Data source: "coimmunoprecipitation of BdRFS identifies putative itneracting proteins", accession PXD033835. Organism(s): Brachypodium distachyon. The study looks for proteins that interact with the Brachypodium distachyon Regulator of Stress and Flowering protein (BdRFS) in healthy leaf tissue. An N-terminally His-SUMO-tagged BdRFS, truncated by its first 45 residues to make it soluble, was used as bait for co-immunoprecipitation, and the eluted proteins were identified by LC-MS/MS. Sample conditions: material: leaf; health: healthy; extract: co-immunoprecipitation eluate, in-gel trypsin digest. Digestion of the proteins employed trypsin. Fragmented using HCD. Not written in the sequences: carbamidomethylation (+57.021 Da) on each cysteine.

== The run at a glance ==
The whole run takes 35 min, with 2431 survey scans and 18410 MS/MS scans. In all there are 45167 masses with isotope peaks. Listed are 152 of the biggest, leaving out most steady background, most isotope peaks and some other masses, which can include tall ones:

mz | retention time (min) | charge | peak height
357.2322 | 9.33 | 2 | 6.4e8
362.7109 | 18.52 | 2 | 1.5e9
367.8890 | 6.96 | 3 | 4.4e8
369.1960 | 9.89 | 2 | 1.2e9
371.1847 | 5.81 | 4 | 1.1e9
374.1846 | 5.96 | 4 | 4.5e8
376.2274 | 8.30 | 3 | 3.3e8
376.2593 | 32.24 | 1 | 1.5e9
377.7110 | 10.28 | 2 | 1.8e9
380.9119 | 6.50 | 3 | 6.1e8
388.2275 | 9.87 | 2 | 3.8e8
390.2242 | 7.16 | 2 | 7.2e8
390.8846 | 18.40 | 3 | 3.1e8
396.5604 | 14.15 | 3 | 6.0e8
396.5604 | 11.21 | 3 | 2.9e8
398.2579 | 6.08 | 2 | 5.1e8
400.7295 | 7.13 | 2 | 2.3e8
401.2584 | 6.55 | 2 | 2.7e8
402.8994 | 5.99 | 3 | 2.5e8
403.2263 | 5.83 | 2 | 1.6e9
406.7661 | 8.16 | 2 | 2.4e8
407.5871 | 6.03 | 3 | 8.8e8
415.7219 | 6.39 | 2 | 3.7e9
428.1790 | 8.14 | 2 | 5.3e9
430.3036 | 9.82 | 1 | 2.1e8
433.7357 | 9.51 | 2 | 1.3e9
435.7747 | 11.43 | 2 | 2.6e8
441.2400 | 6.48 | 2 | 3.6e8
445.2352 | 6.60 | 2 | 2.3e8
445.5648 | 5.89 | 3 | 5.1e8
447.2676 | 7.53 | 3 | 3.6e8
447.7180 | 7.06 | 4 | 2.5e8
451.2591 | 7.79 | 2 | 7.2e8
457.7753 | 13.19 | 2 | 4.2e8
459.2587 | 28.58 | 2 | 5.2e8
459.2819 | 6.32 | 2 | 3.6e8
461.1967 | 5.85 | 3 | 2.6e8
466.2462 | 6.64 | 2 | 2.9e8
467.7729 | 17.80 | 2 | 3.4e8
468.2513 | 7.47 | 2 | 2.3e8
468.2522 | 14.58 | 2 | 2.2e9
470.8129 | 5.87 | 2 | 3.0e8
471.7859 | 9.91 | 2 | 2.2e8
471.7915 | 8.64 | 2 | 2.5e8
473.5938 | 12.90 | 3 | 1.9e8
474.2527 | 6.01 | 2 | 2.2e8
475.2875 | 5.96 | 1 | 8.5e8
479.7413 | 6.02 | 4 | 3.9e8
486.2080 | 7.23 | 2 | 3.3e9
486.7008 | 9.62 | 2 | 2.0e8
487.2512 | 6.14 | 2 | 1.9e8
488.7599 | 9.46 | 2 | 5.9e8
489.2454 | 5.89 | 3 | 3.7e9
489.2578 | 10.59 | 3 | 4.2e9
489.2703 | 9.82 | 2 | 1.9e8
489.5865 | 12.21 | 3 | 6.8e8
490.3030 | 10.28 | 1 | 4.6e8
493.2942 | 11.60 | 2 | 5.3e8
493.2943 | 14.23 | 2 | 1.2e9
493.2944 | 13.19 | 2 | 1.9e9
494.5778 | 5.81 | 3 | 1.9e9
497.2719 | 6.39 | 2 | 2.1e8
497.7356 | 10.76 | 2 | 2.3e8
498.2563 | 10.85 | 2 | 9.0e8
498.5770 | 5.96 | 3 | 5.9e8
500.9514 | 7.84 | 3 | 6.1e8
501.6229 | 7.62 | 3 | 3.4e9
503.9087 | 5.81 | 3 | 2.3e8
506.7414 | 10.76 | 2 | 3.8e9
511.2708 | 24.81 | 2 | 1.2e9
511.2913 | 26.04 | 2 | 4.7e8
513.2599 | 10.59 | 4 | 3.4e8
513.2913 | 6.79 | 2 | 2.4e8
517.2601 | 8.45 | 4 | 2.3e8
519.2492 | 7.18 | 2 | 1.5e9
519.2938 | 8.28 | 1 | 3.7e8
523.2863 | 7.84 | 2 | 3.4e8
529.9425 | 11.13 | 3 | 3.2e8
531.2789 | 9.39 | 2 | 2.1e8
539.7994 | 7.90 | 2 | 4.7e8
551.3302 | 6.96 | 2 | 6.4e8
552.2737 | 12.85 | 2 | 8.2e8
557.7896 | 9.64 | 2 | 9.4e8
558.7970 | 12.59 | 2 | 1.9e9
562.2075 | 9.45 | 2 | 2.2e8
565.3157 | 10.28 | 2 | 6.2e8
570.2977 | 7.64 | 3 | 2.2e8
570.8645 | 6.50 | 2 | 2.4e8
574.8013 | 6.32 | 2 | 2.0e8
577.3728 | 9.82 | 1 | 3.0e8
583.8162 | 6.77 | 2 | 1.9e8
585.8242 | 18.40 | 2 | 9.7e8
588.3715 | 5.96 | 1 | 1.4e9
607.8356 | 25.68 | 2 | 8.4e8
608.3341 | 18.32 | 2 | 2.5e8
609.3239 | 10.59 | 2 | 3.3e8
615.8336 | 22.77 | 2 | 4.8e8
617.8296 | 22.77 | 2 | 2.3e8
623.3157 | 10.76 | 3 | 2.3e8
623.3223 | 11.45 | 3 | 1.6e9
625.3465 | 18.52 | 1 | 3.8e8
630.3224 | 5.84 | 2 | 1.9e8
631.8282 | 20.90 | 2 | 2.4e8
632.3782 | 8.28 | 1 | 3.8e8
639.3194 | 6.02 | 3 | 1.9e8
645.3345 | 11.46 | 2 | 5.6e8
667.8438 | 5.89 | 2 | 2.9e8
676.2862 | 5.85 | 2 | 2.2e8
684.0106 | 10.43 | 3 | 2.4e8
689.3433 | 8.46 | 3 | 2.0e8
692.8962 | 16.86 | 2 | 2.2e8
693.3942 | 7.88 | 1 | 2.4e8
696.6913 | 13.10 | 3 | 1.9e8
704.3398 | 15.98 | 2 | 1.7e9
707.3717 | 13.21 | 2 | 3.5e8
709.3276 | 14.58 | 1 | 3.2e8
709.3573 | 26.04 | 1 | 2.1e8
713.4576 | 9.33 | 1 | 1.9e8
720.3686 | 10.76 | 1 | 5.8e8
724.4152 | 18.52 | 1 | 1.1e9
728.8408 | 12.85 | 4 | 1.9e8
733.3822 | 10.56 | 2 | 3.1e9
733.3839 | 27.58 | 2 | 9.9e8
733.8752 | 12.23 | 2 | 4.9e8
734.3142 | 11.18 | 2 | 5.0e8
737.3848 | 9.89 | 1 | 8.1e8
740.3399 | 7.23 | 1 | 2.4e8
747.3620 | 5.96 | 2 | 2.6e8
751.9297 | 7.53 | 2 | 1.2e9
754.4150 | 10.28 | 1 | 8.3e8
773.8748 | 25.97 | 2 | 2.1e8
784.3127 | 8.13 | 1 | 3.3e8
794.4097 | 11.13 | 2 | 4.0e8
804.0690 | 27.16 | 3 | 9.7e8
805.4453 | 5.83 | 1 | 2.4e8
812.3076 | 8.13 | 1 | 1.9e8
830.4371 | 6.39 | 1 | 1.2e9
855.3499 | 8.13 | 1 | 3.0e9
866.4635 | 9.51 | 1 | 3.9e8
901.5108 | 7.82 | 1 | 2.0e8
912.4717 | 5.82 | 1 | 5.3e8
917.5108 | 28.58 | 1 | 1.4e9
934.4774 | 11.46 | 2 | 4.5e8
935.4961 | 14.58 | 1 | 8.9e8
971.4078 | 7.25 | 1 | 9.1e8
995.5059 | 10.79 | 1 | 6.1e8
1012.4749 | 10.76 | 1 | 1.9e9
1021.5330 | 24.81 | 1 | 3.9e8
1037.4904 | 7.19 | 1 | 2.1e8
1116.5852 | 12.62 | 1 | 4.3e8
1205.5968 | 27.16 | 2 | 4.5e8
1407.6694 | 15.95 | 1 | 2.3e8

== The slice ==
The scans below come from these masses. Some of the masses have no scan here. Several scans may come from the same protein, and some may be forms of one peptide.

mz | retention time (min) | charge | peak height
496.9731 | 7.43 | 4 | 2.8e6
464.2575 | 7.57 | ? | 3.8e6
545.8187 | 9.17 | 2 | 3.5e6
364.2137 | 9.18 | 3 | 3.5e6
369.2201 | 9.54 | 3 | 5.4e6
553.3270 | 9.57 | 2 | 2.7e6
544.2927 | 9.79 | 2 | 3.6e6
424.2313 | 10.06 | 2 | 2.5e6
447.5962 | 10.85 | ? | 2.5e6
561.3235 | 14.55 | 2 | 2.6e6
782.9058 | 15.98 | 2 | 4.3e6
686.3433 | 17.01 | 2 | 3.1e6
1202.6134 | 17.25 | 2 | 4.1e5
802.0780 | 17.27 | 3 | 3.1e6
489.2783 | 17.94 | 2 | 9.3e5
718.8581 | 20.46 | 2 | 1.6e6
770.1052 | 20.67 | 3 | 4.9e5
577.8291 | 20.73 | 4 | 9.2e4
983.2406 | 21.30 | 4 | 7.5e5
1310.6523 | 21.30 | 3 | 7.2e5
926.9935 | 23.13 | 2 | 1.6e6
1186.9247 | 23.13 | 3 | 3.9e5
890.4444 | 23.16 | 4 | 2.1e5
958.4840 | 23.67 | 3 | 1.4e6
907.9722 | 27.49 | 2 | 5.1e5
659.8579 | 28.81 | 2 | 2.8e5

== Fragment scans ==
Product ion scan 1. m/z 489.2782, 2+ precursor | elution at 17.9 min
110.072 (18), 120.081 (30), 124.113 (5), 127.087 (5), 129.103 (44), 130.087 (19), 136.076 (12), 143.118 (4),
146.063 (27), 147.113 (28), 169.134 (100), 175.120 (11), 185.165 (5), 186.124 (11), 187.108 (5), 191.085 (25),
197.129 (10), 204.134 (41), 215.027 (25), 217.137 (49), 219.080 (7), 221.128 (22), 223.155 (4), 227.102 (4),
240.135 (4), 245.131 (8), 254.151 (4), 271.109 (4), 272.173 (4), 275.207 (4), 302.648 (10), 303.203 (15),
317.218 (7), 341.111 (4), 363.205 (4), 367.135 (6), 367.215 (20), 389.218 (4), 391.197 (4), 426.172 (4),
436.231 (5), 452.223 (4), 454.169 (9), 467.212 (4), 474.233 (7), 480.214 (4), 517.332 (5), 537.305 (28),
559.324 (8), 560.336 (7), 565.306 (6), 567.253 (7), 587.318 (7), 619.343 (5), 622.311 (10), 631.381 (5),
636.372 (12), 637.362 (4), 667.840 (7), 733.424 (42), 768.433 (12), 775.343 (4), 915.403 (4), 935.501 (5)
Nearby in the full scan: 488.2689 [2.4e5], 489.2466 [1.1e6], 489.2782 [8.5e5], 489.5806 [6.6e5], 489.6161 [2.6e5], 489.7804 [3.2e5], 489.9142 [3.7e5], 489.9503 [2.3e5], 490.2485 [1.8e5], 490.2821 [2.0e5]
Labelled peaks:
y1 +K: 147.11
y3 +GI: 317.22
y5 +GY: 537.31
y6 +V: 636.37
y7 +P: 733.42
y7^2+: 367.22
b2 +LM: 245.13
y1-H2O: 129.10
y1-NH3: 130.09
y6-NH3: 619.34
a2: 217.14
internal-PVG: 254.15
internal-GYGI: 391.20
internal-PVGYG: 474.23
internal-PVGYGI: 587.32
imm Y: 136.08
Proposed peptide: LMPVGYGIK, probability 85% or LMPVGYIGK, probability 15%
Protein: Translation elongation factor EF1B beta/delta subunit guanine nucleotide exchange domain-containing protein (LOC100829465, I1GSE3)
Another precursor seems to contribute: MSGGDHIHAGTVVGK/3 at m/z 489.25, with y2 204.13, b2 219.08, y3 303.20, y6 560.34, y7 631.38, y8 768.43

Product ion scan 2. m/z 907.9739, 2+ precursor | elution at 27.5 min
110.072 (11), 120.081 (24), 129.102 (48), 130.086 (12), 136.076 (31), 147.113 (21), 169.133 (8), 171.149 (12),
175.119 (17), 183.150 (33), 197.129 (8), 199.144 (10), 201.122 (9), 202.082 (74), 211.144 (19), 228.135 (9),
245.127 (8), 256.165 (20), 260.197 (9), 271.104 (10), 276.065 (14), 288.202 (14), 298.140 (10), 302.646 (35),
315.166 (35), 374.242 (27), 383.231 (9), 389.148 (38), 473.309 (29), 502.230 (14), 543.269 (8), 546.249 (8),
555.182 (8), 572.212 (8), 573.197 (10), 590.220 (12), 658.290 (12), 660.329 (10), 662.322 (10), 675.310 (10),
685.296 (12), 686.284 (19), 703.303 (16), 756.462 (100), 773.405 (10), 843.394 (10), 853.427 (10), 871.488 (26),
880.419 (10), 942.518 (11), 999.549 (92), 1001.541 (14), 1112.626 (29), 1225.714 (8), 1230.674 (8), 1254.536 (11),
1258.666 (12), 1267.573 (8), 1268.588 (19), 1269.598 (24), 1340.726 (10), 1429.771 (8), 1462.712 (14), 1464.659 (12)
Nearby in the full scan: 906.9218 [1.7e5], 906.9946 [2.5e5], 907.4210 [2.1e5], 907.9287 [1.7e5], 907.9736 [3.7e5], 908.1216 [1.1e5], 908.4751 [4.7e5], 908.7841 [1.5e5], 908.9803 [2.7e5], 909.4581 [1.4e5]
Labelled peaks:
y1 +K: 147.11
y2 +L: 260.20
y3 +N: 374.24
y4 +V: 473.31
y7 +PSV: 756.46
y8 +D: 871.49
y9 +A: 942.52
y10 +G: 999.55
y11 +L: 1112.63
y12 +L: 1225.71
y13 +D: 1340.73
b2 +SN: 202.08
b3 +L: 315.17
b5 +CD: 590.22
b6 +L: 703.30
y1-H2O: 129.10
y1-NH3: 130.09
b3-NH3: 298.14
b5-H2O: 572.21
b5-NH3: 573.20
b6-H2O: 685.30
b6-NH3: 686.28
a6: 675.31
internal-VV-CO: 171.15
internal-VV: 199.14
internal-NL: 228.14
internal-CD: 276.07
internal-PSVV: 383.23
internal-LCD: 389.15
internal-LCDL: 502.23
Proposed peptide: SNLCDLLGADPSVVNLK, probability 99%
Protein: 2-C-methyl-D-erythritol 2,4-cyclodiphosphate synthase (LOC100821610, I1ICM2)

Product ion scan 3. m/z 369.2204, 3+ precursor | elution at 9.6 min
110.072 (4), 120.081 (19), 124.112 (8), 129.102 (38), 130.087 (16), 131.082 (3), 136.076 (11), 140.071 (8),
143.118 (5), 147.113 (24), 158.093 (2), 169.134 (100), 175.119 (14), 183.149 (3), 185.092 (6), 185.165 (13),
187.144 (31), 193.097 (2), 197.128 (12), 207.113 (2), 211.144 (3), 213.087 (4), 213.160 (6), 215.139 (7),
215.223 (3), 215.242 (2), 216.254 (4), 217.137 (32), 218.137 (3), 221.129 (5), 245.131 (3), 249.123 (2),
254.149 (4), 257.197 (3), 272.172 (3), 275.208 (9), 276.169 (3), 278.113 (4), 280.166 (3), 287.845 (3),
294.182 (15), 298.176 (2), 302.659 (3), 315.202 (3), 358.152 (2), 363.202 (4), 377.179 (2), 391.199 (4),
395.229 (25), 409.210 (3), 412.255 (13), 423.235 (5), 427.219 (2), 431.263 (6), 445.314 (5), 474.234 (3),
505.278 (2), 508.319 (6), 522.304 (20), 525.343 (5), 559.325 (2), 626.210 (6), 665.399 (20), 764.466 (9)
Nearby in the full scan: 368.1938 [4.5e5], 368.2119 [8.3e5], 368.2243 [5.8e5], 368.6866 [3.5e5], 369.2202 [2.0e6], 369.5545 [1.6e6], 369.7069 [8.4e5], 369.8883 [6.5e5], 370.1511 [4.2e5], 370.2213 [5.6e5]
Compared with scan 1, this peptide measures about 128.10 Da heavier. Recurring here: scan 1's b2 and y1. Shifted by that mass, divided by the ion's charge: scan 1's y3 to 445.31 (y4 here), y5 to 665.40 (y6 here), y6 to 764.47 (y7 here), y7^2+ to 431.26 (y8^2+ here).
Labelled peaks:
y1 +K: 147.11
y2 +K: 275.21
y4 +GI: 445.31
y6 +GY: 665.40
y7 +V: 764.47
y8^2+ +P: 431.26
y8^3+: 287.85
b2 +LM: 245.13
y1-H2O: 129.10
y1-NH3: 130.09
y2-H2O: 257.20
a2: 217.14
internal-PVG: 254.15
internal-GYG: 278.11
internal-VGYG: 377.18
internal-GYGI: 391.20
internal-PVGYG: 474.23
imm Y: 136.08
Proposed peptide: LMPVGYGIKK, probability 99%
Protein: Translation elongation factor EF1B beta/delta subunit guanine nucleotide exchange domain-containing protein (LOC100829465, I1GSE3)

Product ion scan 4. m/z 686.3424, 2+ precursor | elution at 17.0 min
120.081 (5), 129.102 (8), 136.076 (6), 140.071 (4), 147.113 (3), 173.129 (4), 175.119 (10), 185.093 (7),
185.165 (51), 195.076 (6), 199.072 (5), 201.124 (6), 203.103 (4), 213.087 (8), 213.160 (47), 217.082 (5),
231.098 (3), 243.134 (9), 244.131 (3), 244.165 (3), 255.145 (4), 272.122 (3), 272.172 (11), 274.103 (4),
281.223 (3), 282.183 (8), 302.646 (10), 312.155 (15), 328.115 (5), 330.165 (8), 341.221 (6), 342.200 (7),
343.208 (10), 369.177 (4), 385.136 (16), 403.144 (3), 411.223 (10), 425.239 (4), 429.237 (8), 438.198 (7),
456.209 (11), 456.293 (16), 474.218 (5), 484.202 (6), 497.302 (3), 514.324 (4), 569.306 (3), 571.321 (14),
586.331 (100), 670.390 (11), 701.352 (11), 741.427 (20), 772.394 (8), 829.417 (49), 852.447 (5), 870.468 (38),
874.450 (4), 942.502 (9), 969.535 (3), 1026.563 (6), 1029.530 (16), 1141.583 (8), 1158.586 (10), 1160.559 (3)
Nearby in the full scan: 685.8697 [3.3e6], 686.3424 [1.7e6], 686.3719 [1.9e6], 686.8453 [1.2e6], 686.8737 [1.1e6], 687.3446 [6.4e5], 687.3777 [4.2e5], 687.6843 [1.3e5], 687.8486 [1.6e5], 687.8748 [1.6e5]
Labelled peaks:
y1 +R: 175.12
y2 +P: 272.17
y3 +A: 343.21
y4 +L: 456.29
y5 +D: 571.32
y6 +V: 670.39
y7 +A: 741.43
y8 +E: 870.47
y9 +V: 969.54
y10 +G: 1026.56
y11 +D: 1141.58
b2 +ET: 231.10
b4 +DG: 403.14
y2-NH3: 255.15
b2-H2O: 213.09
b3-H2O: 328.12
b4-H2O: 385.14
b5-H2O: 484.20
a2: 203.10
internal-DGV: 272.12
internal-TDG: 274.10
internal-LAP: 282.18
Proposed peptide: ETDGVEAVDLAPR, probability 99%
Protein: Rubisco accumulation factor 1 C-terminal domain-containing protein (LOC100844485, I1I4C8)

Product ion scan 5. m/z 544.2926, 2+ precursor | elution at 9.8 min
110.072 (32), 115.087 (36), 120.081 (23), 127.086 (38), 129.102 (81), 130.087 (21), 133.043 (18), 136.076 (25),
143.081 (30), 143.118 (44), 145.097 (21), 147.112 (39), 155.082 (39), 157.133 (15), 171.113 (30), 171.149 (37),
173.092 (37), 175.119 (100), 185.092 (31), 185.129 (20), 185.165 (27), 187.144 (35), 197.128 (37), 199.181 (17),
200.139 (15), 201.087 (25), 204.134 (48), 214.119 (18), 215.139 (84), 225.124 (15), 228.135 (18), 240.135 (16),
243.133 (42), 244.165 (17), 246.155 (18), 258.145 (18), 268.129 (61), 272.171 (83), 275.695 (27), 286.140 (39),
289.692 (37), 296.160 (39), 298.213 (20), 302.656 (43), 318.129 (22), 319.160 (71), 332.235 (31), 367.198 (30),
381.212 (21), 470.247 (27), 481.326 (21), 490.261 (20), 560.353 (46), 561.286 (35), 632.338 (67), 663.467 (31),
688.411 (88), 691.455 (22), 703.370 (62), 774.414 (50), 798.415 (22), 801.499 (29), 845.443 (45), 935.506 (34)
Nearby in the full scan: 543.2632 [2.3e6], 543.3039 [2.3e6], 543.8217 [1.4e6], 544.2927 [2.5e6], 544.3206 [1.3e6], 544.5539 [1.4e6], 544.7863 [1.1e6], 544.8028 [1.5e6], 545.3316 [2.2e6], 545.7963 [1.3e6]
Labelled peaks:
y1 +R: 175.12
y4 +SVE: 490.26
y6 +AA: 632.34
y7 +A: 703.37
y8 +A: 774.41
y9 +A: 845.44
b2 +EL: 243.13
b2-H2O: 225.12
b3-H2O: 296.16
b4-H2O: 367.20
a2: 215.14
internal-AAA: 214.12
internal-ASV-H2O: 240.14
internal-ASV: 258.15
Proposed peptide: ELAAAAASVER, probability 98%
Protein: 3'(2'),5'-bisphosphate nucleotidase (LOC100845163, I1GTI6)

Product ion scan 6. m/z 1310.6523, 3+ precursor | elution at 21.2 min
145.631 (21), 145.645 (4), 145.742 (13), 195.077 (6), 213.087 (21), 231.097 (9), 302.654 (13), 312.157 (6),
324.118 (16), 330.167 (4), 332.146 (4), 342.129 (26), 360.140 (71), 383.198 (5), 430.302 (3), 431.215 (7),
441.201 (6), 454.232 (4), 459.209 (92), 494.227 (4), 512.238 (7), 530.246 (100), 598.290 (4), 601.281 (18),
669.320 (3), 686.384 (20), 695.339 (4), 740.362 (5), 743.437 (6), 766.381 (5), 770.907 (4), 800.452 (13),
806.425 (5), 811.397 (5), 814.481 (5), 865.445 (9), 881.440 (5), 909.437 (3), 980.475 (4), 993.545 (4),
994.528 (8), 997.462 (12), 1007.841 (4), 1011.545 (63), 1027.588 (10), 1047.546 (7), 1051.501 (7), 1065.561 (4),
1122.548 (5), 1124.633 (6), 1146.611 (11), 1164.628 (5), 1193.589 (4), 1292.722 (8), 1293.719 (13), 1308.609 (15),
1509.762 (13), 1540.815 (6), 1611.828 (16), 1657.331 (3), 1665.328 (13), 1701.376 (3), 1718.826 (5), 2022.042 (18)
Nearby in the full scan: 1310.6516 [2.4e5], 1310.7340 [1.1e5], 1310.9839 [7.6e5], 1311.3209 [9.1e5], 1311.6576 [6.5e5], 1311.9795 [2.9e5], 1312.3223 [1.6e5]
Labelled peaks:
y6: 686.38
y7 +K: 814.48
y10 +AAA: 1027.59
y15: 1540.82
y15^2+: 770.91
y16 +A: 1611.83
y16^2+: 806.43
y20: 2022.04
y20^2+: 1011.55
y31^2+: 1509.76
y34^2+ +PDV: 1665.33
b2 +(+42.01)-ST: 231.10
b3 +E: 360.14
b4 +V: 459.21
b5 +A: 530.25
b6 +A: 601.28
b2-H2O: 213.09
b3-H2O: 342.13
b4-H2O: 441.20
b5-H2O: 512.24
a3: 332.15
a4: 431.22
internal-PDV: 312.16
internal-TEV: 330.17
Proposed peptide: (+42.01)-STEVAAPDVPATQAEAAAADPVVDAPEATDAAAKPAKENK, probability 90%
Protein: H15 domain-containing protein (LOC100833820, I1GM59)

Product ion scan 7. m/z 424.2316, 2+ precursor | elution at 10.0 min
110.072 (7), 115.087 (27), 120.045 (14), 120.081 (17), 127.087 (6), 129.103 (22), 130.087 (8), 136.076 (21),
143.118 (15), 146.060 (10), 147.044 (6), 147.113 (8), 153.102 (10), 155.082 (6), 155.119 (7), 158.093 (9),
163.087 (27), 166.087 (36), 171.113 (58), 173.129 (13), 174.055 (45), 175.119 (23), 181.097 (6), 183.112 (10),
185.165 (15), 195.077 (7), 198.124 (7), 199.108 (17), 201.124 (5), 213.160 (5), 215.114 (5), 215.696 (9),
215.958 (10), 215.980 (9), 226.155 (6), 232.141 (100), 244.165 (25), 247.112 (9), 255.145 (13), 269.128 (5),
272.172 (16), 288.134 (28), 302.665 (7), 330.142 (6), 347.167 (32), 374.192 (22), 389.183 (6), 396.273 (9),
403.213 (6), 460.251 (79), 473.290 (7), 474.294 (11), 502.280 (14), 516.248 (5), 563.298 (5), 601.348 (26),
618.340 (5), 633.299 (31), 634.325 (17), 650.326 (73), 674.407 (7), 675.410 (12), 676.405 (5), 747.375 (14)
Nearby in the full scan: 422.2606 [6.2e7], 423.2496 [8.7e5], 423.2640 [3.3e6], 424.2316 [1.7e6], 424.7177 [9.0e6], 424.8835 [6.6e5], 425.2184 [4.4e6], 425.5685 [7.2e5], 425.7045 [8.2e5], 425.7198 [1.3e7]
Labelled peaks:
y1 +R: 175.12
y2 +P: 272.17
y3 +M: 403.21
y4 +V: 502.28
y5 +V: 601.35
b2 +VM(+15.99): 247.11
y1-NH3: 158.09
y2-NH3: 255.15
b2-CH4SO: 183.11
Proposed peptide: VM(+15.99)VVMPR, probability 90%
Protein: Starch synthase, chloroplastic/amyloplastic (LOC100826095, I1H0T2)

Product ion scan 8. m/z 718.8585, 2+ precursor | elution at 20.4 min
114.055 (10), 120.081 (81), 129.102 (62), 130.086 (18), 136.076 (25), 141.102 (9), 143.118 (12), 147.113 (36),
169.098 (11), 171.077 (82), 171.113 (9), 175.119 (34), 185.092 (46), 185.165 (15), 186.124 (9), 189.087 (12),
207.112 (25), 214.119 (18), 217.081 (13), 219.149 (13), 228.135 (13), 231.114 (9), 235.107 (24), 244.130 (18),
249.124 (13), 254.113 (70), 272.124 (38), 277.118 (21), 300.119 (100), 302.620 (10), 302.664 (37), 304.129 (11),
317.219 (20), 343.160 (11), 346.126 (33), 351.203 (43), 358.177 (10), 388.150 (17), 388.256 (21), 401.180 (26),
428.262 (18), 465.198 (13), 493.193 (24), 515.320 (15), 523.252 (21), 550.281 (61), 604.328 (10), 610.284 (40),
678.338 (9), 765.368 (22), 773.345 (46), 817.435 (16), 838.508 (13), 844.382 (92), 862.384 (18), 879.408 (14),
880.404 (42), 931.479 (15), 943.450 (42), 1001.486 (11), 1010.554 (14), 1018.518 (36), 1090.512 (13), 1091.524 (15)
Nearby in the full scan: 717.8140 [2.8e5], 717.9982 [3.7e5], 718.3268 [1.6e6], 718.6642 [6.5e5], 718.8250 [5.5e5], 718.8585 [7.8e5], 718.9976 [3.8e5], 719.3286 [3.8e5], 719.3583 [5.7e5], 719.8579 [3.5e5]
Labelled peaks:
y1 +K: 147.11
y3 +GL: 317.22
y4 +A: 388.26
y6 +SE: 604.33
y8 +VN: 817.44
y9 +N: 931.48
y10 +S: 1018.52
b1 +(+42.01)-A: 114.06
b2 +A: 185.09
b3 +S: 272.12
y1-H2O: 129.10
y1-NH3: 130.09
y10-NH3: 1001.49
b3-H2O: 254.11
b4-H2O: 401.18
a3: 244.13
imm F: 120.08
Proposed peptide: (+42.01)-AASFSNVNSEAGLK, probability 99%
Protein: Translation elongation factor EF1B beta/delta subunit guanine nucleotide exchange domain-containing protein (LOC100829465, I1GSE3)

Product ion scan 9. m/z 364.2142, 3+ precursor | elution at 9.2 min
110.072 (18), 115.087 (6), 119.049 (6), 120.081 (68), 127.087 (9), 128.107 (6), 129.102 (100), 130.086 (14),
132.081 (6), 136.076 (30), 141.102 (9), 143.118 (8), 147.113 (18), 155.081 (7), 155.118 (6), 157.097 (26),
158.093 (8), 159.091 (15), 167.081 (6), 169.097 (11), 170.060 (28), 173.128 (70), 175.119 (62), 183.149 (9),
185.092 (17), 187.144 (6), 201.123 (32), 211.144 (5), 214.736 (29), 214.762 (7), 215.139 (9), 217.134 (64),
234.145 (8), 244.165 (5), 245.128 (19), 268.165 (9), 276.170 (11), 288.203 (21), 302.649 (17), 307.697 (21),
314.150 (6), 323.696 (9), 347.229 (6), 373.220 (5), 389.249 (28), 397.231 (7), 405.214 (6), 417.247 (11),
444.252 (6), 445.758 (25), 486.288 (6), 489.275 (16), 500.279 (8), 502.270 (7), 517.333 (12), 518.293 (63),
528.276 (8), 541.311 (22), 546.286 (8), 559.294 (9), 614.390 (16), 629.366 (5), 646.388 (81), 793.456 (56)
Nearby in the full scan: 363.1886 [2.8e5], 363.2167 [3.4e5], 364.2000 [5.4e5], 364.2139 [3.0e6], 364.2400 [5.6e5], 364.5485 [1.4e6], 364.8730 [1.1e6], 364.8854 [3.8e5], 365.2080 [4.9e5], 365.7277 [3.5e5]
Labelled peaks:
y1 +R: 175.12
y2 +I: 288.20
y3 +T: 389.25
y4 +E: 518.29
y5 +K: 646.39
y5^2+: 323.70
y6 +F: 793.46
y6^2+: 397.23
y7^2+ +P: 445.76
y8^2+ +S: 489.28
b2 +IS: 201.12
y1-NH3: 158.09
y4-H2O: 500.28
y5-NH3: 629.37
a2: 173.13
internal-SP-CO: 157.10
internal-SP-H2O: 167.08
internal-SP: 185.09
internal-TI-CO: 187.14
internal-TI: 215.14
internal-PF-CO: 217.13
internal-PF: 245.13
internal-FK: 276.17
internal-PFK: 373.22
internal-FKE: 405.21
imm F: 120.08
Proposed peptide: ISPFKETIR, probability 99%
Protein: 2-C-methyl-D-erythritol 2,4-cyclodiphosphate synthase (LOC100821610, I1ICM2)

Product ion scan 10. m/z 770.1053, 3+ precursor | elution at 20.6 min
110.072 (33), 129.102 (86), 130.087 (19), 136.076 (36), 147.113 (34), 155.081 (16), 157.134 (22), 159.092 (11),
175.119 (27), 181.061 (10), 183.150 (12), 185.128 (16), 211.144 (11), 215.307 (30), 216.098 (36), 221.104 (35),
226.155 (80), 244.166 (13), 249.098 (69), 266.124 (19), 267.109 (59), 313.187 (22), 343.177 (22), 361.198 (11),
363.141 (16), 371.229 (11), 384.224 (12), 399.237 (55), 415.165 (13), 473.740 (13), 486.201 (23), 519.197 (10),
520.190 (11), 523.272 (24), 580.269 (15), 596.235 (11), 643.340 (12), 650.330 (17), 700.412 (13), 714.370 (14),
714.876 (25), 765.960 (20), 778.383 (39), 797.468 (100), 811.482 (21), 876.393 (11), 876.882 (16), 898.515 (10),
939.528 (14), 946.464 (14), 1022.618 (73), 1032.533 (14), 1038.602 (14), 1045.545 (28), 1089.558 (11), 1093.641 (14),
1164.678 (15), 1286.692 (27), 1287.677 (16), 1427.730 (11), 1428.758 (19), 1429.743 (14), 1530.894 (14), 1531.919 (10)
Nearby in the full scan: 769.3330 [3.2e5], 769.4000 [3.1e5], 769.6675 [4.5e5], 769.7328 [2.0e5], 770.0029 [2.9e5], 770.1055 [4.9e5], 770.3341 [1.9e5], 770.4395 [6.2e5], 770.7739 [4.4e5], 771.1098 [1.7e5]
Labelled peaks:
y1 +R: 175.12
y6: 700.41
y7 +P: 797.47
y7^2+: 399.24
y9 +PK: 1022.62
y10 +A: 1093.64
y11 +A: 1164.68
y15: 1530.89
y15^2+: 765.96
y17^2+ +HQ: 898.52
b2 +AL: 185.13
b3 +Q: 313.19
b4 +A: 384.22
b6 +EH: 650.33
b7 +Q: 778.38
b9 +PA: 946.46
b9^2+: 473.74
b10 +V: 1045.55
b10^2+: 523.27
b13 +VAA: 1286.69
a2: 157.13
imm H: 110.07
Proposed peptide: ALQAEHQPAVVAAPKPPALPFR, probability 99%
Protein: 2-C-methyl-D-erythritol 2,4-cyclodiphosphate synthase (LOC100821610, I1ICM2)

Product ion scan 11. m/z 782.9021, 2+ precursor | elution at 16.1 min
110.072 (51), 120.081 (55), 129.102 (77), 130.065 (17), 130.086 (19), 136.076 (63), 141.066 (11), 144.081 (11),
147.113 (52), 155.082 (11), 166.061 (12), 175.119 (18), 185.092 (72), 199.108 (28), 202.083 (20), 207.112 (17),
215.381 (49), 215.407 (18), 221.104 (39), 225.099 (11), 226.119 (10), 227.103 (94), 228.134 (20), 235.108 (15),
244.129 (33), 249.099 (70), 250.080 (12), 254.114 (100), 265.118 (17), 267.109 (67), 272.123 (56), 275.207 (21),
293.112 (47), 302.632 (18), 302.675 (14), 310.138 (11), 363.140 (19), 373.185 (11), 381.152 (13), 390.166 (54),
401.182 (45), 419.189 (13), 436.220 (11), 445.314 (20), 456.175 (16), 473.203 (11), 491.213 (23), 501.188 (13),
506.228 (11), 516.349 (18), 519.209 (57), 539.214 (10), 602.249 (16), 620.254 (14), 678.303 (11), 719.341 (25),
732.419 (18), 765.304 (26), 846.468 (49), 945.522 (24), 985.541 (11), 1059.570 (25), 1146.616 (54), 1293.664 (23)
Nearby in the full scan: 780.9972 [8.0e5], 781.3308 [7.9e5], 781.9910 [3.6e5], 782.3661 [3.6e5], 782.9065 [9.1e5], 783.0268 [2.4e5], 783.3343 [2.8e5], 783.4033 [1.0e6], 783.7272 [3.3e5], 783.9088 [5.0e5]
Compared with scan 8, the neutral mass is about 128.09 Da heavier. Recurring here: scan 8's b2, b3 and y1. Shifted by that mass: scan 8's y3 to 445.31 (y4 here), y4 to 516.35 (y5 here), y6 to 732.42 (y7 here), y8 to 945.52 (y9 here), y9 to 1059.57 (y10 here).
Labelled peaks:
y1 +K: 147.11
y2 +K: 275.21
y4 +GL: 445.31
y5 +A: 516.35
y7 +SE: 732.42
y8 +N: 846.47
y9 +V: 945.52
y10 +N: 1059.57
y11 +S: 1146.62
y12 +F: 1293.66
b2 +(+42.01)-AA: 185.09
b3 +S: 272.12
b4 +F: 419.19
b5 +S: 506.23
b7 +NV: 719.34
y1-H2O: 129.10
y1-NH3: 130.09
b3-H2O: 254.11
b4-H2O: 401.18
b6-H2O: 602.25
a3: 244.13
imm F: 120.08
Proposed peptide: (+42.01)-AASFSNVNSEAGLKK, probability 99%
Protein: Translation elongation factor EF1B beta/delta subunit guanine nucleotide exchange domain-containing protein (LOC100829465, I1GSE3)

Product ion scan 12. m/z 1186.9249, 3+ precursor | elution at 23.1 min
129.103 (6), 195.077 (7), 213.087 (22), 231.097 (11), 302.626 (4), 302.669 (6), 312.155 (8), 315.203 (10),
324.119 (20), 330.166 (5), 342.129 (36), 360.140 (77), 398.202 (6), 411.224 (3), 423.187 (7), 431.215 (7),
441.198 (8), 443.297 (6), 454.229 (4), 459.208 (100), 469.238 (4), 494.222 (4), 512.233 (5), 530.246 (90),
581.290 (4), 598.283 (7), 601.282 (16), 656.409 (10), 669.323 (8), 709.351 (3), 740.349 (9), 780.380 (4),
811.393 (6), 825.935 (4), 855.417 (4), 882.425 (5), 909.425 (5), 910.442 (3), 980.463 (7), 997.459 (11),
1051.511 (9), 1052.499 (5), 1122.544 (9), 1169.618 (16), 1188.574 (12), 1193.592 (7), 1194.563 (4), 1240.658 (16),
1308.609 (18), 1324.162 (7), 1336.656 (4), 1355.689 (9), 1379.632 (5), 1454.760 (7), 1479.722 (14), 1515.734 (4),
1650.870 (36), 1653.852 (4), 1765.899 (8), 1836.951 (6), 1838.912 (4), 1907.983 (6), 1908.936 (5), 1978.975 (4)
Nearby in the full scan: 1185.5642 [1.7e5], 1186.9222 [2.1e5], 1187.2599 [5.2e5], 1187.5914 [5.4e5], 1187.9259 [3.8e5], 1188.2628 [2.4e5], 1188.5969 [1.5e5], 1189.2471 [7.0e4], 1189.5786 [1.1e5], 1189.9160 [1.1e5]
Relative to scan 6, this peptide measures about 371.18 Da lighter. Shared peaks include scan 6's b2, b3, b4, b5 and b6. Moved by the same mass: scan 6's y6 to 315.20 (y3 here), y7 to 443.30 (y4 here), y10 to 656.41 (y7 here), y15 to 1169.62 (y12 here), y16 to 1240.66 (y13 here).
Labelled peaks:
y3 +PAK: 315.20
y4 +K: 443.30
y7 +AAA: 656.41
y12: 1169.62
y13 +A: 1240.66
y14 +D: 1355.69
y15 +V: 1454.76
y17 +PV: 1650.87
y17^2+: 825.94
y18 +D: 1765.90
y20 +AA: 1907.98
y28^2+: 1324.16
b2 +(+42.01)-ST: 231.10
b3 +E: 360.14
b4 +V: 459.21
b5 +A: 530.25
b6 +A: 601.28
y1-H2O: 129.10
b2-H2O: 213.09
b3-H2O: 342.13
b4-H2O: 441.20
b5-H2O: 512.23
a4: 431.22
internal-PDV: 312.16
internal-TEV: 330.17
internal-PATQ: 398.20
internal-DPVV: 411.22
internal-PATQA: 469.24
internal-PDVPAT: 581.29
internal-PATQAE: 598.28
Proposed peptide: (+42.01)-STEVAAPDVPATQAEAAAADPVVDAPEATDAAAKPAK, probability 99%
Protein: H15 domain-containing protein (LOC100833820, I1GM59)

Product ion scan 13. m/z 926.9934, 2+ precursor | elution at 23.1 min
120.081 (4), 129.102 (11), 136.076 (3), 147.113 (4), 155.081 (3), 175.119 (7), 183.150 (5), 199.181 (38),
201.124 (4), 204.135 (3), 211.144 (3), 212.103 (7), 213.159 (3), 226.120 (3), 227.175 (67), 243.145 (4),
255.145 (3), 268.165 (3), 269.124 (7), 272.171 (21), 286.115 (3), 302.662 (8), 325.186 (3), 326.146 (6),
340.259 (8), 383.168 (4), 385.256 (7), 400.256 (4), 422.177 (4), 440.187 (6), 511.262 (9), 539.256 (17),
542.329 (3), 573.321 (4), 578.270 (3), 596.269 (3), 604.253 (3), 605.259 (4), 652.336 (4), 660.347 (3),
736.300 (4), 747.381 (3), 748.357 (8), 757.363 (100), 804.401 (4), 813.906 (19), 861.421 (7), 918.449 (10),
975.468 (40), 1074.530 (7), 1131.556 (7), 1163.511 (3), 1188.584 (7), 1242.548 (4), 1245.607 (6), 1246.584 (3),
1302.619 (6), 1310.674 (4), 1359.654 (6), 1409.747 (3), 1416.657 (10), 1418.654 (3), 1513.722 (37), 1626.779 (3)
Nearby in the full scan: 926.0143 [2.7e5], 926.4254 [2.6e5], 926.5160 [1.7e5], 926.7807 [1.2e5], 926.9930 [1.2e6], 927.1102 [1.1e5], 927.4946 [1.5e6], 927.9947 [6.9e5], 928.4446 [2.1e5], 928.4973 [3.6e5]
Labelled peaks:
y1 +R: 175.12
y2 +P: 272.17
y3 +L: 385.26
y5 +GM: 573.32
y6 +S: 660.35
y7 +S: 747.38
y8 +G: 804.40
y9 +G: 861.42
y10 +G: 918.45
y11 +G: 975.47
y12 +V: 1074.53
y13 +G: 1131.56
y14 +G: 1188.58
y15 +G: 1245.61
y16 +G: 1302.62
y17 +G: 1359.65
y18 +G: 1416.66
y19 +P: 1513.72
y19^2+: 757.36
y20 +L: 1626.78
y20^2+: 813.91
b2 +LI: 227.18
b3 +L: 340.26
y2-NH3: 255.15
y19-H2O^2+: 748.36
a2: 199.18
internal-PG: 155.08
internal-LP-CO: 183.15
internal-LP: 211.14
internal-PGG: 212.10
internal-LPG: 268.17
internal-PGGG: 269.12
internal-LPGG: 325.19
internal-PGGGG: 326.15
internal-PGGGGG: 383.17
Proposed peptide: LILPGGGGGGVGGGGSSGMLPR, probability 99%
Protein: Rubisco accumulation factor 1 C-terminal domain-containing protein (LOC100844485, I1I4C8)

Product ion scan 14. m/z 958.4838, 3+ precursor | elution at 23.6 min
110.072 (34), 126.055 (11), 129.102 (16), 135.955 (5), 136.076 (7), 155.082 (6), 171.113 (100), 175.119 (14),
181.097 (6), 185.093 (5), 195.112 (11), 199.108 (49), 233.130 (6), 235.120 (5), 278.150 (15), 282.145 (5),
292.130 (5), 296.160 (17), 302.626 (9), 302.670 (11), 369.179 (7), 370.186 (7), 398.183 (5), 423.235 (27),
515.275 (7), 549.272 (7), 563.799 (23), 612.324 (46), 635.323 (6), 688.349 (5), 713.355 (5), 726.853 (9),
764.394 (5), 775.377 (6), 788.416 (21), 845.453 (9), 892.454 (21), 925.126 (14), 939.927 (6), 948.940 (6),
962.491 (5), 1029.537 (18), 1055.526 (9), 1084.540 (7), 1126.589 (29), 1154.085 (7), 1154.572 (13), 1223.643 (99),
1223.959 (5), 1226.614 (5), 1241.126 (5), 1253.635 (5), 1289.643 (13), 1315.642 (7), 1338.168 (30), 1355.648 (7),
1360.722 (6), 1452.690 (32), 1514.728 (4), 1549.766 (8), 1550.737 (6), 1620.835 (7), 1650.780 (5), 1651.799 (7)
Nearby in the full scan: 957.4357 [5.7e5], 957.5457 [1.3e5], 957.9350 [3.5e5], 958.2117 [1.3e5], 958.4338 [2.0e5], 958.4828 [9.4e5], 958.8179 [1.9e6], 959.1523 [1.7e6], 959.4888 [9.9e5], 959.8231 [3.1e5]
Labelled peaks:
y1 +R: 175.12
y3 +TF: 423.24
y5 +PD: 635.32
y7 +PL: 845.45
y9 +PS: 1029.54
y9^2+: 515.28
y10 +P: 1126.59
y10^2+: 563.80
y11 +P: 1223.64
y11^2+: 612.32
y14 +PYH: 1620.84
y20^2+: 1154.09
y22^2+ +SS: 1241.13
y23^2+ +P: 1289.64
y24^2+ +P: 1338.17
y24^3+: 892.45
b2 +TP: 199.11
b3 +P: 296.16
b10: 962.49
b15: 1650.78
b2-H2O: 181.10
b3-H2O: 278.15
b6-H2O: 549.27
a2: 171.11
internal-PG: 155.08
internal-PS: 185.09
internal-PP: 195.11
internal-HP: 235.12
internal-PPS: 282.15
internal-YQ: 292.13
internal-PPSS: 369.18
internal-PYH: 398.18
imm H: 110.07
imm Y: 136.08
Proposed peptide: TPPPSSPGQLYQPYHPPPSPLPDTFR, probability 99%
Protein: Rubisco accumulation factor 1 C-terminal domain-containing protein (LOC100844485, I1I4C8)

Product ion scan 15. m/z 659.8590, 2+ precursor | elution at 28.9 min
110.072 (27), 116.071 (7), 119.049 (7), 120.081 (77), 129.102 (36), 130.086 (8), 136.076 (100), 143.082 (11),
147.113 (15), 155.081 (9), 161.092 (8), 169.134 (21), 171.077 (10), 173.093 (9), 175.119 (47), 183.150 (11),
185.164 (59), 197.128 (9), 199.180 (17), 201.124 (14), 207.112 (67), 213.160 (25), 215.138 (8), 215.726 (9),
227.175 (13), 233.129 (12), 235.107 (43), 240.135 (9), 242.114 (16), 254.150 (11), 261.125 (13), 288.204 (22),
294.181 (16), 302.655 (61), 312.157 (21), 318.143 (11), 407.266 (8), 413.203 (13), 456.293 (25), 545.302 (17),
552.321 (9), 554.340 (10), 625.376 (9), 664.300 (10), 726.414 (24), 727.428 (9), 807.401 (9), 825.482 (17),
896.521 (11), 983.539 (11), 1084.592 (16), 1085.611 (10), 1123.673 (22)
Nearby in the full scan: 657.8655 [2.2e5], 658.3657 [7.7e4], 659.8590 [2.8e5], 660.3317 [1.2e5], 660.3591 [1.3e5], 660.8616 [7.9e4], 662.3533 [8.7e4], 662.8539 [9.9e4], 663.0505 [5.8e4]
Labelled peaks:
y1 +K: 147.11
y2 +F: 294.18
y3 +L: 407.27
y4 +F: 554.34
y5 +A: 625.38
y6 +T: 726.41
y7 +V: 825.48
y8 +A: 896.52
y9 +S: 983.54
y10 +T: 1084.59
b2 +YA: 235.11
y1-H2O: 129.10
y1-NH3: 130.09
b3-H2O: 318.14
a2: 207.11
internal-AT-H2O: 155.08
internal-AT: 173.09
internal-VT: 201.12
imm F: 120.08
imm Y: 136.08
Proposed peptide: YATSAVTAFLFK, probability 99%
Protein: aspartyl aminopeptidase (LOC100830808, I1HVJ8)

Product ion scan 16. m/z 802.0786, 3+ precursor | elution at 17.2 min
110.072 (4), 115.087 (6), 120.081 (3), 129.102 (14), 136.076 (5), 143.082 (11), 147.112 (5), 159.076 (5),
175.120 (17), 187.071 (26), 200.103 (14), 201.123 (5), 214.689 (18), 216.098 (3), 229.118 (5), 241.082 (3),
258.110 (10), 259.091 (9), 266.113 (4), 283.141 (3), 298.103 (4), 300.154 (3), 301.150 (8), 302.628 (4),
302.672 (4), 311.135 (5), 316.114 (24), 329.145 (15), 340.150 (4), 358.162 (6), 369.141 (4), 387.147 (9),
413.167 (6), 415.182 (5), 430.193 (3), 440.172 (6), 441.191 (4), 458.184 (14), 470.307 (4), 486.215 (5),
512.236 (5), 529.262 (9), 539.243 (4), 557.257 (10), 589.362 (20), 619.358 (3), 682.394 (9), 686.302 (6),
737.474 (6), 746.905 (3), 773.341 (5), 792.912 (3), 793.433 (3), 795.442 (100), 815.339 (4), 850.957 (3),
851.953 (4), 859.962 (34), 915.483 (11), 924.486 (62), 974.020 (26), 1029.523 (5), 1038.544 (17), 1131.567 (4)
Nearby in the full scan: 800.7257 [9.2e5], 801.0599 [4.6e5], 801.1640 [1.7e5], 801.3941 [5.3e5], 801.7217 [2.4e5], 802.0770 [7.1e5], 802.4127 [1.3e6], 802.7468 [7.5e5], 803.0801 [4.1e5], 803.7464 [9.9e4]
Labelled peaks:
y1 +R: 175.12
y4 +PVV: 470.31
y7 +PAV: 737.47
y11^2+: 589.36
y13^2+ +AD: 682.39
y14^2+ +E: 746.91
y15^2+ +P: 795.44
y16^2+ +E: 859.96
y17^2+ +E: 924.49
y18^2+ +V: 974.02
y19^2+ +E: 1038.54
y21^2+ +GE: 1131.57
b2 +AA: 143.08
b3 +G: 200.10
b4 +E: 329.15
b5 +E: 458.18
b6 +V: 557.26
b7 +E: 686.30
b8 +E: 815.34
y16-H2O^2+: 850.96
y17-H2O^2+: 915.48
y19-H2O^2+: 1029.52
b4-H2O: 311.14
b5-H2O: 440.17
b6-H2O: 539.24
a2: 115.09
a4: 301.15
a5: 430.19
a6: 529.26
internal-GE-CO: 159.08
internal-GE: 187.07
internal-EV-CO: 201.12
internal-EV: 229.12
internal-EE-H2O: 241.08
internal-AGE: 258.11
internal-EE: 259.09
internal-GEE-H2O: 298.10
internal-GEE: 316.11
internal-EEV-H2O: 340.15
internal-EEV: 358.16
internal-PEAD: 413.17
internal-GEEV: 415.18
internal-PEADV: 512.24
Proposed peptide: AAGEEVEEPEADVNARPAVPVVR, probability 99%
Protein: Rubisco accumulation factor 1 C-terminal domain-containing protein (LOC100844485, I1I4C8)

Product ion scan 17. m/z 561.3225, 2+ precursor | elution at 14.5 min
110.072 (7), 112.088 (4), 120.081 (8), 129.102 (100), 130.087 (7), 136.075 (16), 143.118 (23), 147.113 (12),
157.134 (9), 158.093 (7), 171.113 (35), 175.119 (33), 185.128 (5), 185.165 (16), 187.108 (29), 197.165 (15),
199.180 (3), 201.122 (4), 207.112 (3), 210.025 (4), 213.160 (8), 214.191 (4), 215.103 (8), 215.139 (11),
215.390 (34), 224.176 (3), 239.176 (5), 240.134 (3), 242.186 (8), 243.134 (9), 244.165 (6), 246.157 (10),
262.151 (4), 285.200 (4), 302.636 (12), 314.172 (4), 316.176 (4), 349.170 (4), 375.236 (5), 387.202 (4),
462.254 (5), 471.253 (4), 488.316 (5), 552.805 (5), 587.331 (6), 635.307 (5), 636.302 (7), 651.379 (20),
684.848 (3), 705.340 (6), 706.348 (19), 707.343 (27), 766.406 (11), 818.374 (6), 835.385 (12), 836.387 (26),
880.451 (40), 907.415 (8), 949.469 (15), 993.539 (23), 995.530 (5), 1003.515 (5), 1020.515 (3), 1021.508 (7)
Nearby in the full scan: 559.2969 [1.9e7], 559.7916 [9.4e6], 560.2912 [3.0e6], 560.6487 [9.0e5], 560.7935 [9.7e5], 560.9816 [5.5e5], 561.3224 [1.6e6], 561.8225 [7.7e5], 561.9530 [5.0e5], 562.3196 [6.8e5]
Labelled peaks:
y1 +R: 175.12
y2 +S: 262.15
y3 +L: 375.24
y4 +L: 488.32
y5 +Y: 651.38
y6 +D: 766.41
y7 +N: 880.45
y8 +L: 993.54
b2 +KL: 242.19
b4 +ND: 471.25
y1-NH3: 158.09
b2-H2O: 224.18
a2: 214.19
parent-NH3^2+: 552.81
imm R-NH3: 112.09
imm Y: 136.08
Proposed peptide: KLNDYLLSR, probability 99%
Protein: Translation elongation factor EF1B beta/delta subunit guanine nucleotide exchange domain-containing protein (LOC100829465, I1GSE3)

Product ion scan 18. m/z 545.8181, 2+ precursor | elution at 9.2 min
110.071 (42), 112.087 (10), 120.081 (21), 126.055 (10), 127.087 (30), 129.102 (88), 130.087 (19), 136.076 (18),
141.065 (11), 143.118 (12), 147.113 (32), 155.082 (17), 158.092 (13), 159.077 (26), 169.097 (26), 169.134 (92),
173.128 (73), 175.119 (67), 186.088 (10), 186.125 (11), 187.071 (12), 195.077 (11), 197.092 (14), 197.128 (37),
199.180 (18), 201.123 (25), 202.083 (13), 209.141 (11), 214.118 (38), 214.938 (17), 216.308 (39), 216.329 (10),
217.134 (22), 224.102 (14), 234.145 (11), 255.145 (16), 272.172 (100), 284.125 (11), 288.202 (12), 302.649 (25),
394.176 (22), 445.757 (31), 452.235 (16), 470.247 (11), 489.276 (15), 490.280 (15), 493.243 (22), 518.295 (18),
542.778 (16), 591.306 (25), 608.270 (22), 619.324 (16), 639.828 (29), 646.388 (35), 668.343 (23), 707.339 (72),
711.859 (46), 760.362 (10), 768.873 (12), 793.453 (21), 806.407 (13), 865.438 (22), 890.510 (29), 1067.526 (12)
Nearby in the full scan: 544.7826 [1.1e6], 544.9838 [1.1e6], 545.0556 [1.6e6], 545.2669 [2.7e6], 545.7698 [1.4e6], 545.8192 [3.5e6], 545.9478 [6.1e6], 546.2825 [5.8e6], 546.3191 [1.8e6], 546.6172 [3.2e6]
The same neutral mass as scan 9, at another charge and at about the same time. Recurring here: scan 9's b2, y1, y2, y4, y5, y6, y7^2+ and y8^2+.
Labelled peaks:
y1 +R: 175.12
y2 +I: 288.20
y4 +ET: 518.30
y5 +K: 646.39
y6 +F: 793.45
y7 +P: 890.51
y7^2+: 445.76
y8^2+ +S: 489.28
b2 +IS: 201.12
y1-NH3: 158.09
a2: 173.13
imm R-NH3: 112.09
imm F: 120.08
Proposed peptide: ISPFKETIR, probability 99%
Protein: 2-C-methyl-D-erythritol 2,4-cyclodiphosphate synthase (LOC100821610, I1ICM2)

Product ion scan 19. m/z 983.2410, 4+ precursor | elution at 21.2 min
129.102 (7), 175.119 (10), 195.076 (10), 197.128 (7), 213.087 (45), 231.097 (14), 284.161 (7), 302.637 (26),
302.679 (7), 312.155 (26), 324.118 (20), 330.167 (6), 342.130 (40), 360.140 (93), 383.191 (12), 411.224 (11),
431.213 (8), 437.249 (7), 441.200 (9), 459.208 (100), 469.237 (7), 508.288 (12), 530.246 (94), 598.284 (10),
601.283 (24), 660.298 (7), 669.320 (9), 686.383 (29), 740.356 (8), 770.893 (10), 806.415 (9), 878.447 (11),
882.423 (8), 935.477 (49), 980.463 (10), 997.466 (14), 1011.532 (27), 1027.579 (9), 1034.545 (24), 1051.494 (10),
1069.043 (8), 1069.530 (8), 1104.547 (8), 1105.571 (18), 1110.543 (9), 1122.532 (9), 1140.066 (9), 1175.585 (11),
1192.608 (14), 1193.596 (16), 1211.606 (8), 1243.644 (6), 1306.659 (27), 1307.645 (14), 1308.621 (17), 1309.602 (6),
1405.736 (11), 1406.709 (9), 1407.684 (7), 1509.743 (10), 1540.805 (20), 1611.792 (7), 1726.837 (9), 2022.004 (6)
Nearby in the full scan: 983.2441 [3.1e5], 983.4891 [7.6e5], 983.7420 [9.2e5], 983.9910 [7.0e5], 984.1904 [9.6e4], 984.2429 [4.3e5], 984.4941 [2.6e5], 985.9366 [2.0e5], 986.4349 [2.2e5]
The same neutral mass as scan 6, in a different charge state and at about the same time. Shared peaks include scan 6's y6, y10, y15, y15^2+, y16^2+, y20, y20^2+ and y31^2+.
Labelled peaks:
y6: 686.38
y10: 1027.58
y12 +TD: 1243.64
y15 +PEA: 1540.81
y15^2+: 770.89
y16 +A: 1611.79
y16^2+: 806.42
y17 +D: 1726.84
y20 +PVV: 2022.00
y20^2+: 1011.53
y21^2+ +D: 1069.04
y22^2+ +A: 1104.55
y23^2+ +A: 1140.07
y24^2+ +A: 1175.59
y31^2+: 1509.74
y34^3+ +PDV: 1110.54
b2 +(+42.01)-ST: 231.10
b3 +E: 360.14
b4 +V: 459.21
b5 +A: 530.25
b6 +A: 601.28
b13: 1309.60
y1-H2O: 129.10
b2-H2O: 213.09
b3-H2O: 342.13
b4-H2O: 441.20
a4: 431.21
internal-VP: 197.13
internal-PDV: 312.16
internal-TEV: 330.17
internal-APDV: 383.19
internal-PATQA: 469.24
Proposed peptide: (+42.01)-STEVAAPDVPATQAEAAAADPVVDAPEATDAAAKPAKENK, probability 90%
Protein: H15 domain-containing protein (LOC100833820, I1GM59)

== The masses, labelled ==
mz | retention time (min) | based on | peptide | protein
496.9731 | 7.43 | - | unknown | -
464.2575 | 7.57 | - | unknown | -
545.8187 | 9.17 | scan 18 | ISPFKETIR | 2-C-methyl-D-erythritol 2,4-cyclodiphosphate synthase (I1ICM2)
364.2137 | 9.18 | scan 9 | ISPFKETIR | 2-C-methyl-D-erythritol 2,4-cyclodiphosphate synthase (I1ICM2)
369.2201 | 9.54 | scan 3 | LMPVGYGIKK | Translation elongation factor EF1B beta/delta subunit guanine nucleotide exchange domain-containing protein (I1GSE3)
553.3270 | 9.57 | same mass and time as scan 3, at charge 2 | LMPVGYGIKK | Translation elongation factor EF1B beta/delta subunit guanine nucleotide exchange domain-containing protein (I1GSE3)
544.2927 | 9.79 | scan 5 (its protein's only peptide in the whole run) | ELAAAAASVER | 3'(2'),5'-bisphosphate nucleotidase (I1GTI6) (rests on one peptide)
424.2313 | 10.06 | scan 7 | VM(+15.99)VVMPR | Starch synthase, chloroplastic/amyloplastic (I1H0T2)
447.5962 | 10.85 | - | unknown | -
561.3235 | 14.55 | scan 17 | KLNDYLLSR | Translation elongation factor EF1B beta/delta subunit guanine nucleotide exchange domain-containing protein (I1GSE3)
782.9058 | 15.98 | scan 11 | (+42.01)-AASFSNVNSEAGLKK | Translation elongation factor EF1B beta/delta subunit guanine nucleotide exchange domain-containing protein (I1GSE3)
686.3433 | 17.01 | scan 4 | ETDGVEAVDLAPR | Rubisco accumulation factor 1 C-terminal domain-containing protein (I1I4C8)
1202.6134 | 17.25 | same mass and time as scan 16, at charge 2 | AAGEEVEEPEADVNARPAVPVVR | Rubisco accumulation factor 1 C-terminal domain-containing protein (I1I4C8)
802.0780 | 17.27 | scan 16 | AAGEEVEEPEADVNARPAVPVVR | Rubisco accumulation factor 1 C-terminal domain-containing protein (I1I4C8)
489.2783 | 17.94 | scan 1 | LMPVGYGIK | Translation elongation factor EF1B beta/delta subunit guanine nucleotide exchange domain-containing protein (I1GSE3)
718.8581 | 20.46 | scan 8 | (+42.01)-AASFSNVNSEAGLK | Translation elongation factor EF1B beta/delta subunit guanine nucleotide exchange domain-containing protein (I1GSE3)
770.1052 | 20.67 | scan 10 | ALQAEHQPAVVAAPKPPALPFR | 2-C-methyl-D-erythritol 2,4-cyclodiphosphate synthase (I1ICM2)
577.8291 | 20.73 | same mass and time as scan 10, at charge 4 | ALQAEHQPAVVAAPKPPALPFR | 2-C-methyl-D-erythritol 2,4-cyclodiphosphate synthase (I1ICM2)
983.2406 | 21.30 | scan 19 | (+42.01)-STEVAAPDVPATQAEAAAADPVVDAPEATDAAAKPAKENK | H15 domain-containing protein (I1GM59)
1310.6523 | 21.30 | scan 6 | (+42.01)-STEVAAPDVPATQAEAAAADPVVDAPEATDAAAKPAKENK | H15 domain-containing protein (I1GM59)
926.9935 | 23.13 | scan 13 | LILPGGGGGGVGGGGSSGMLPR | Rubisco accumulation factor 1 C-terminal domain-containing protein (I1I4C8)
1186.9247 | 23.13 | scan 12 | (+42.01)-STEVAAPDVPATQAEAAAADPVVDAPEATDAAAKPAK | H15 domain-containing protein (I1GM59)
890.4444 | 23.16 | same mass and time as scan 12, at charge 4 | (+42.01)-STEVAAPDVPATQAEAAAADPVVDAPEATDAAAKPAK | H15 domain-containing protein (I1GM59)
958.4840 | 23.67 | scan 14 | TPPPSSPGQLYQPYHPPPSPLPDTFR | Rubisco accumulation factor 1 C-terminal domain-containing protein (I1I4C8)
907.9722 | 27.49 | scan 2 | SNLCDLLGADPSVVNLK | 2-C-methyl-D-erythritol 2,4-cyclodiphosphate synthase (I1ICM2)
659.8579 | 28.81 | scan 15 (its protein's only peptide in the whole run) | YATSAVTAFLFK | aspartyl aminopeptidase (I1HVJ8) (rests on one peptide)

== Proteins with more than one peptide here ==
- Scans 1, 3, 8, 11 and 17: 5 peptides of Translation elongation factor EF1B beta/delta subunit guanine nucleotide exchange domain-containing protein (LOC100829465, I1GSE3). These scans cover residues 2-24 and 176-185 of its 227 residues.
- Scans 2, 9, 10 and 18: 3 peptides of 2-C-methyl-D-erythritol 2,4-cyclodiphosphate synthase (LOC100821610, I1ICM2). These scans cover residues 48-69 and 172-197 of its 224 residues.
- Scans 4, 13, 14 and 16: 4 peptides of Rubisco accumulation factor 1 C-terminal domain-containing protein (LOC100844485, I1I4C8). These scans cover residues 55-102, 293-315 and 335-347 of its 469 residues.
- Scans 6, 12 and 19: 2 peptides of H15 domain-containing protein (LOC100833820, I1GM59). These scans cover residues 2-41 of its 297 residues.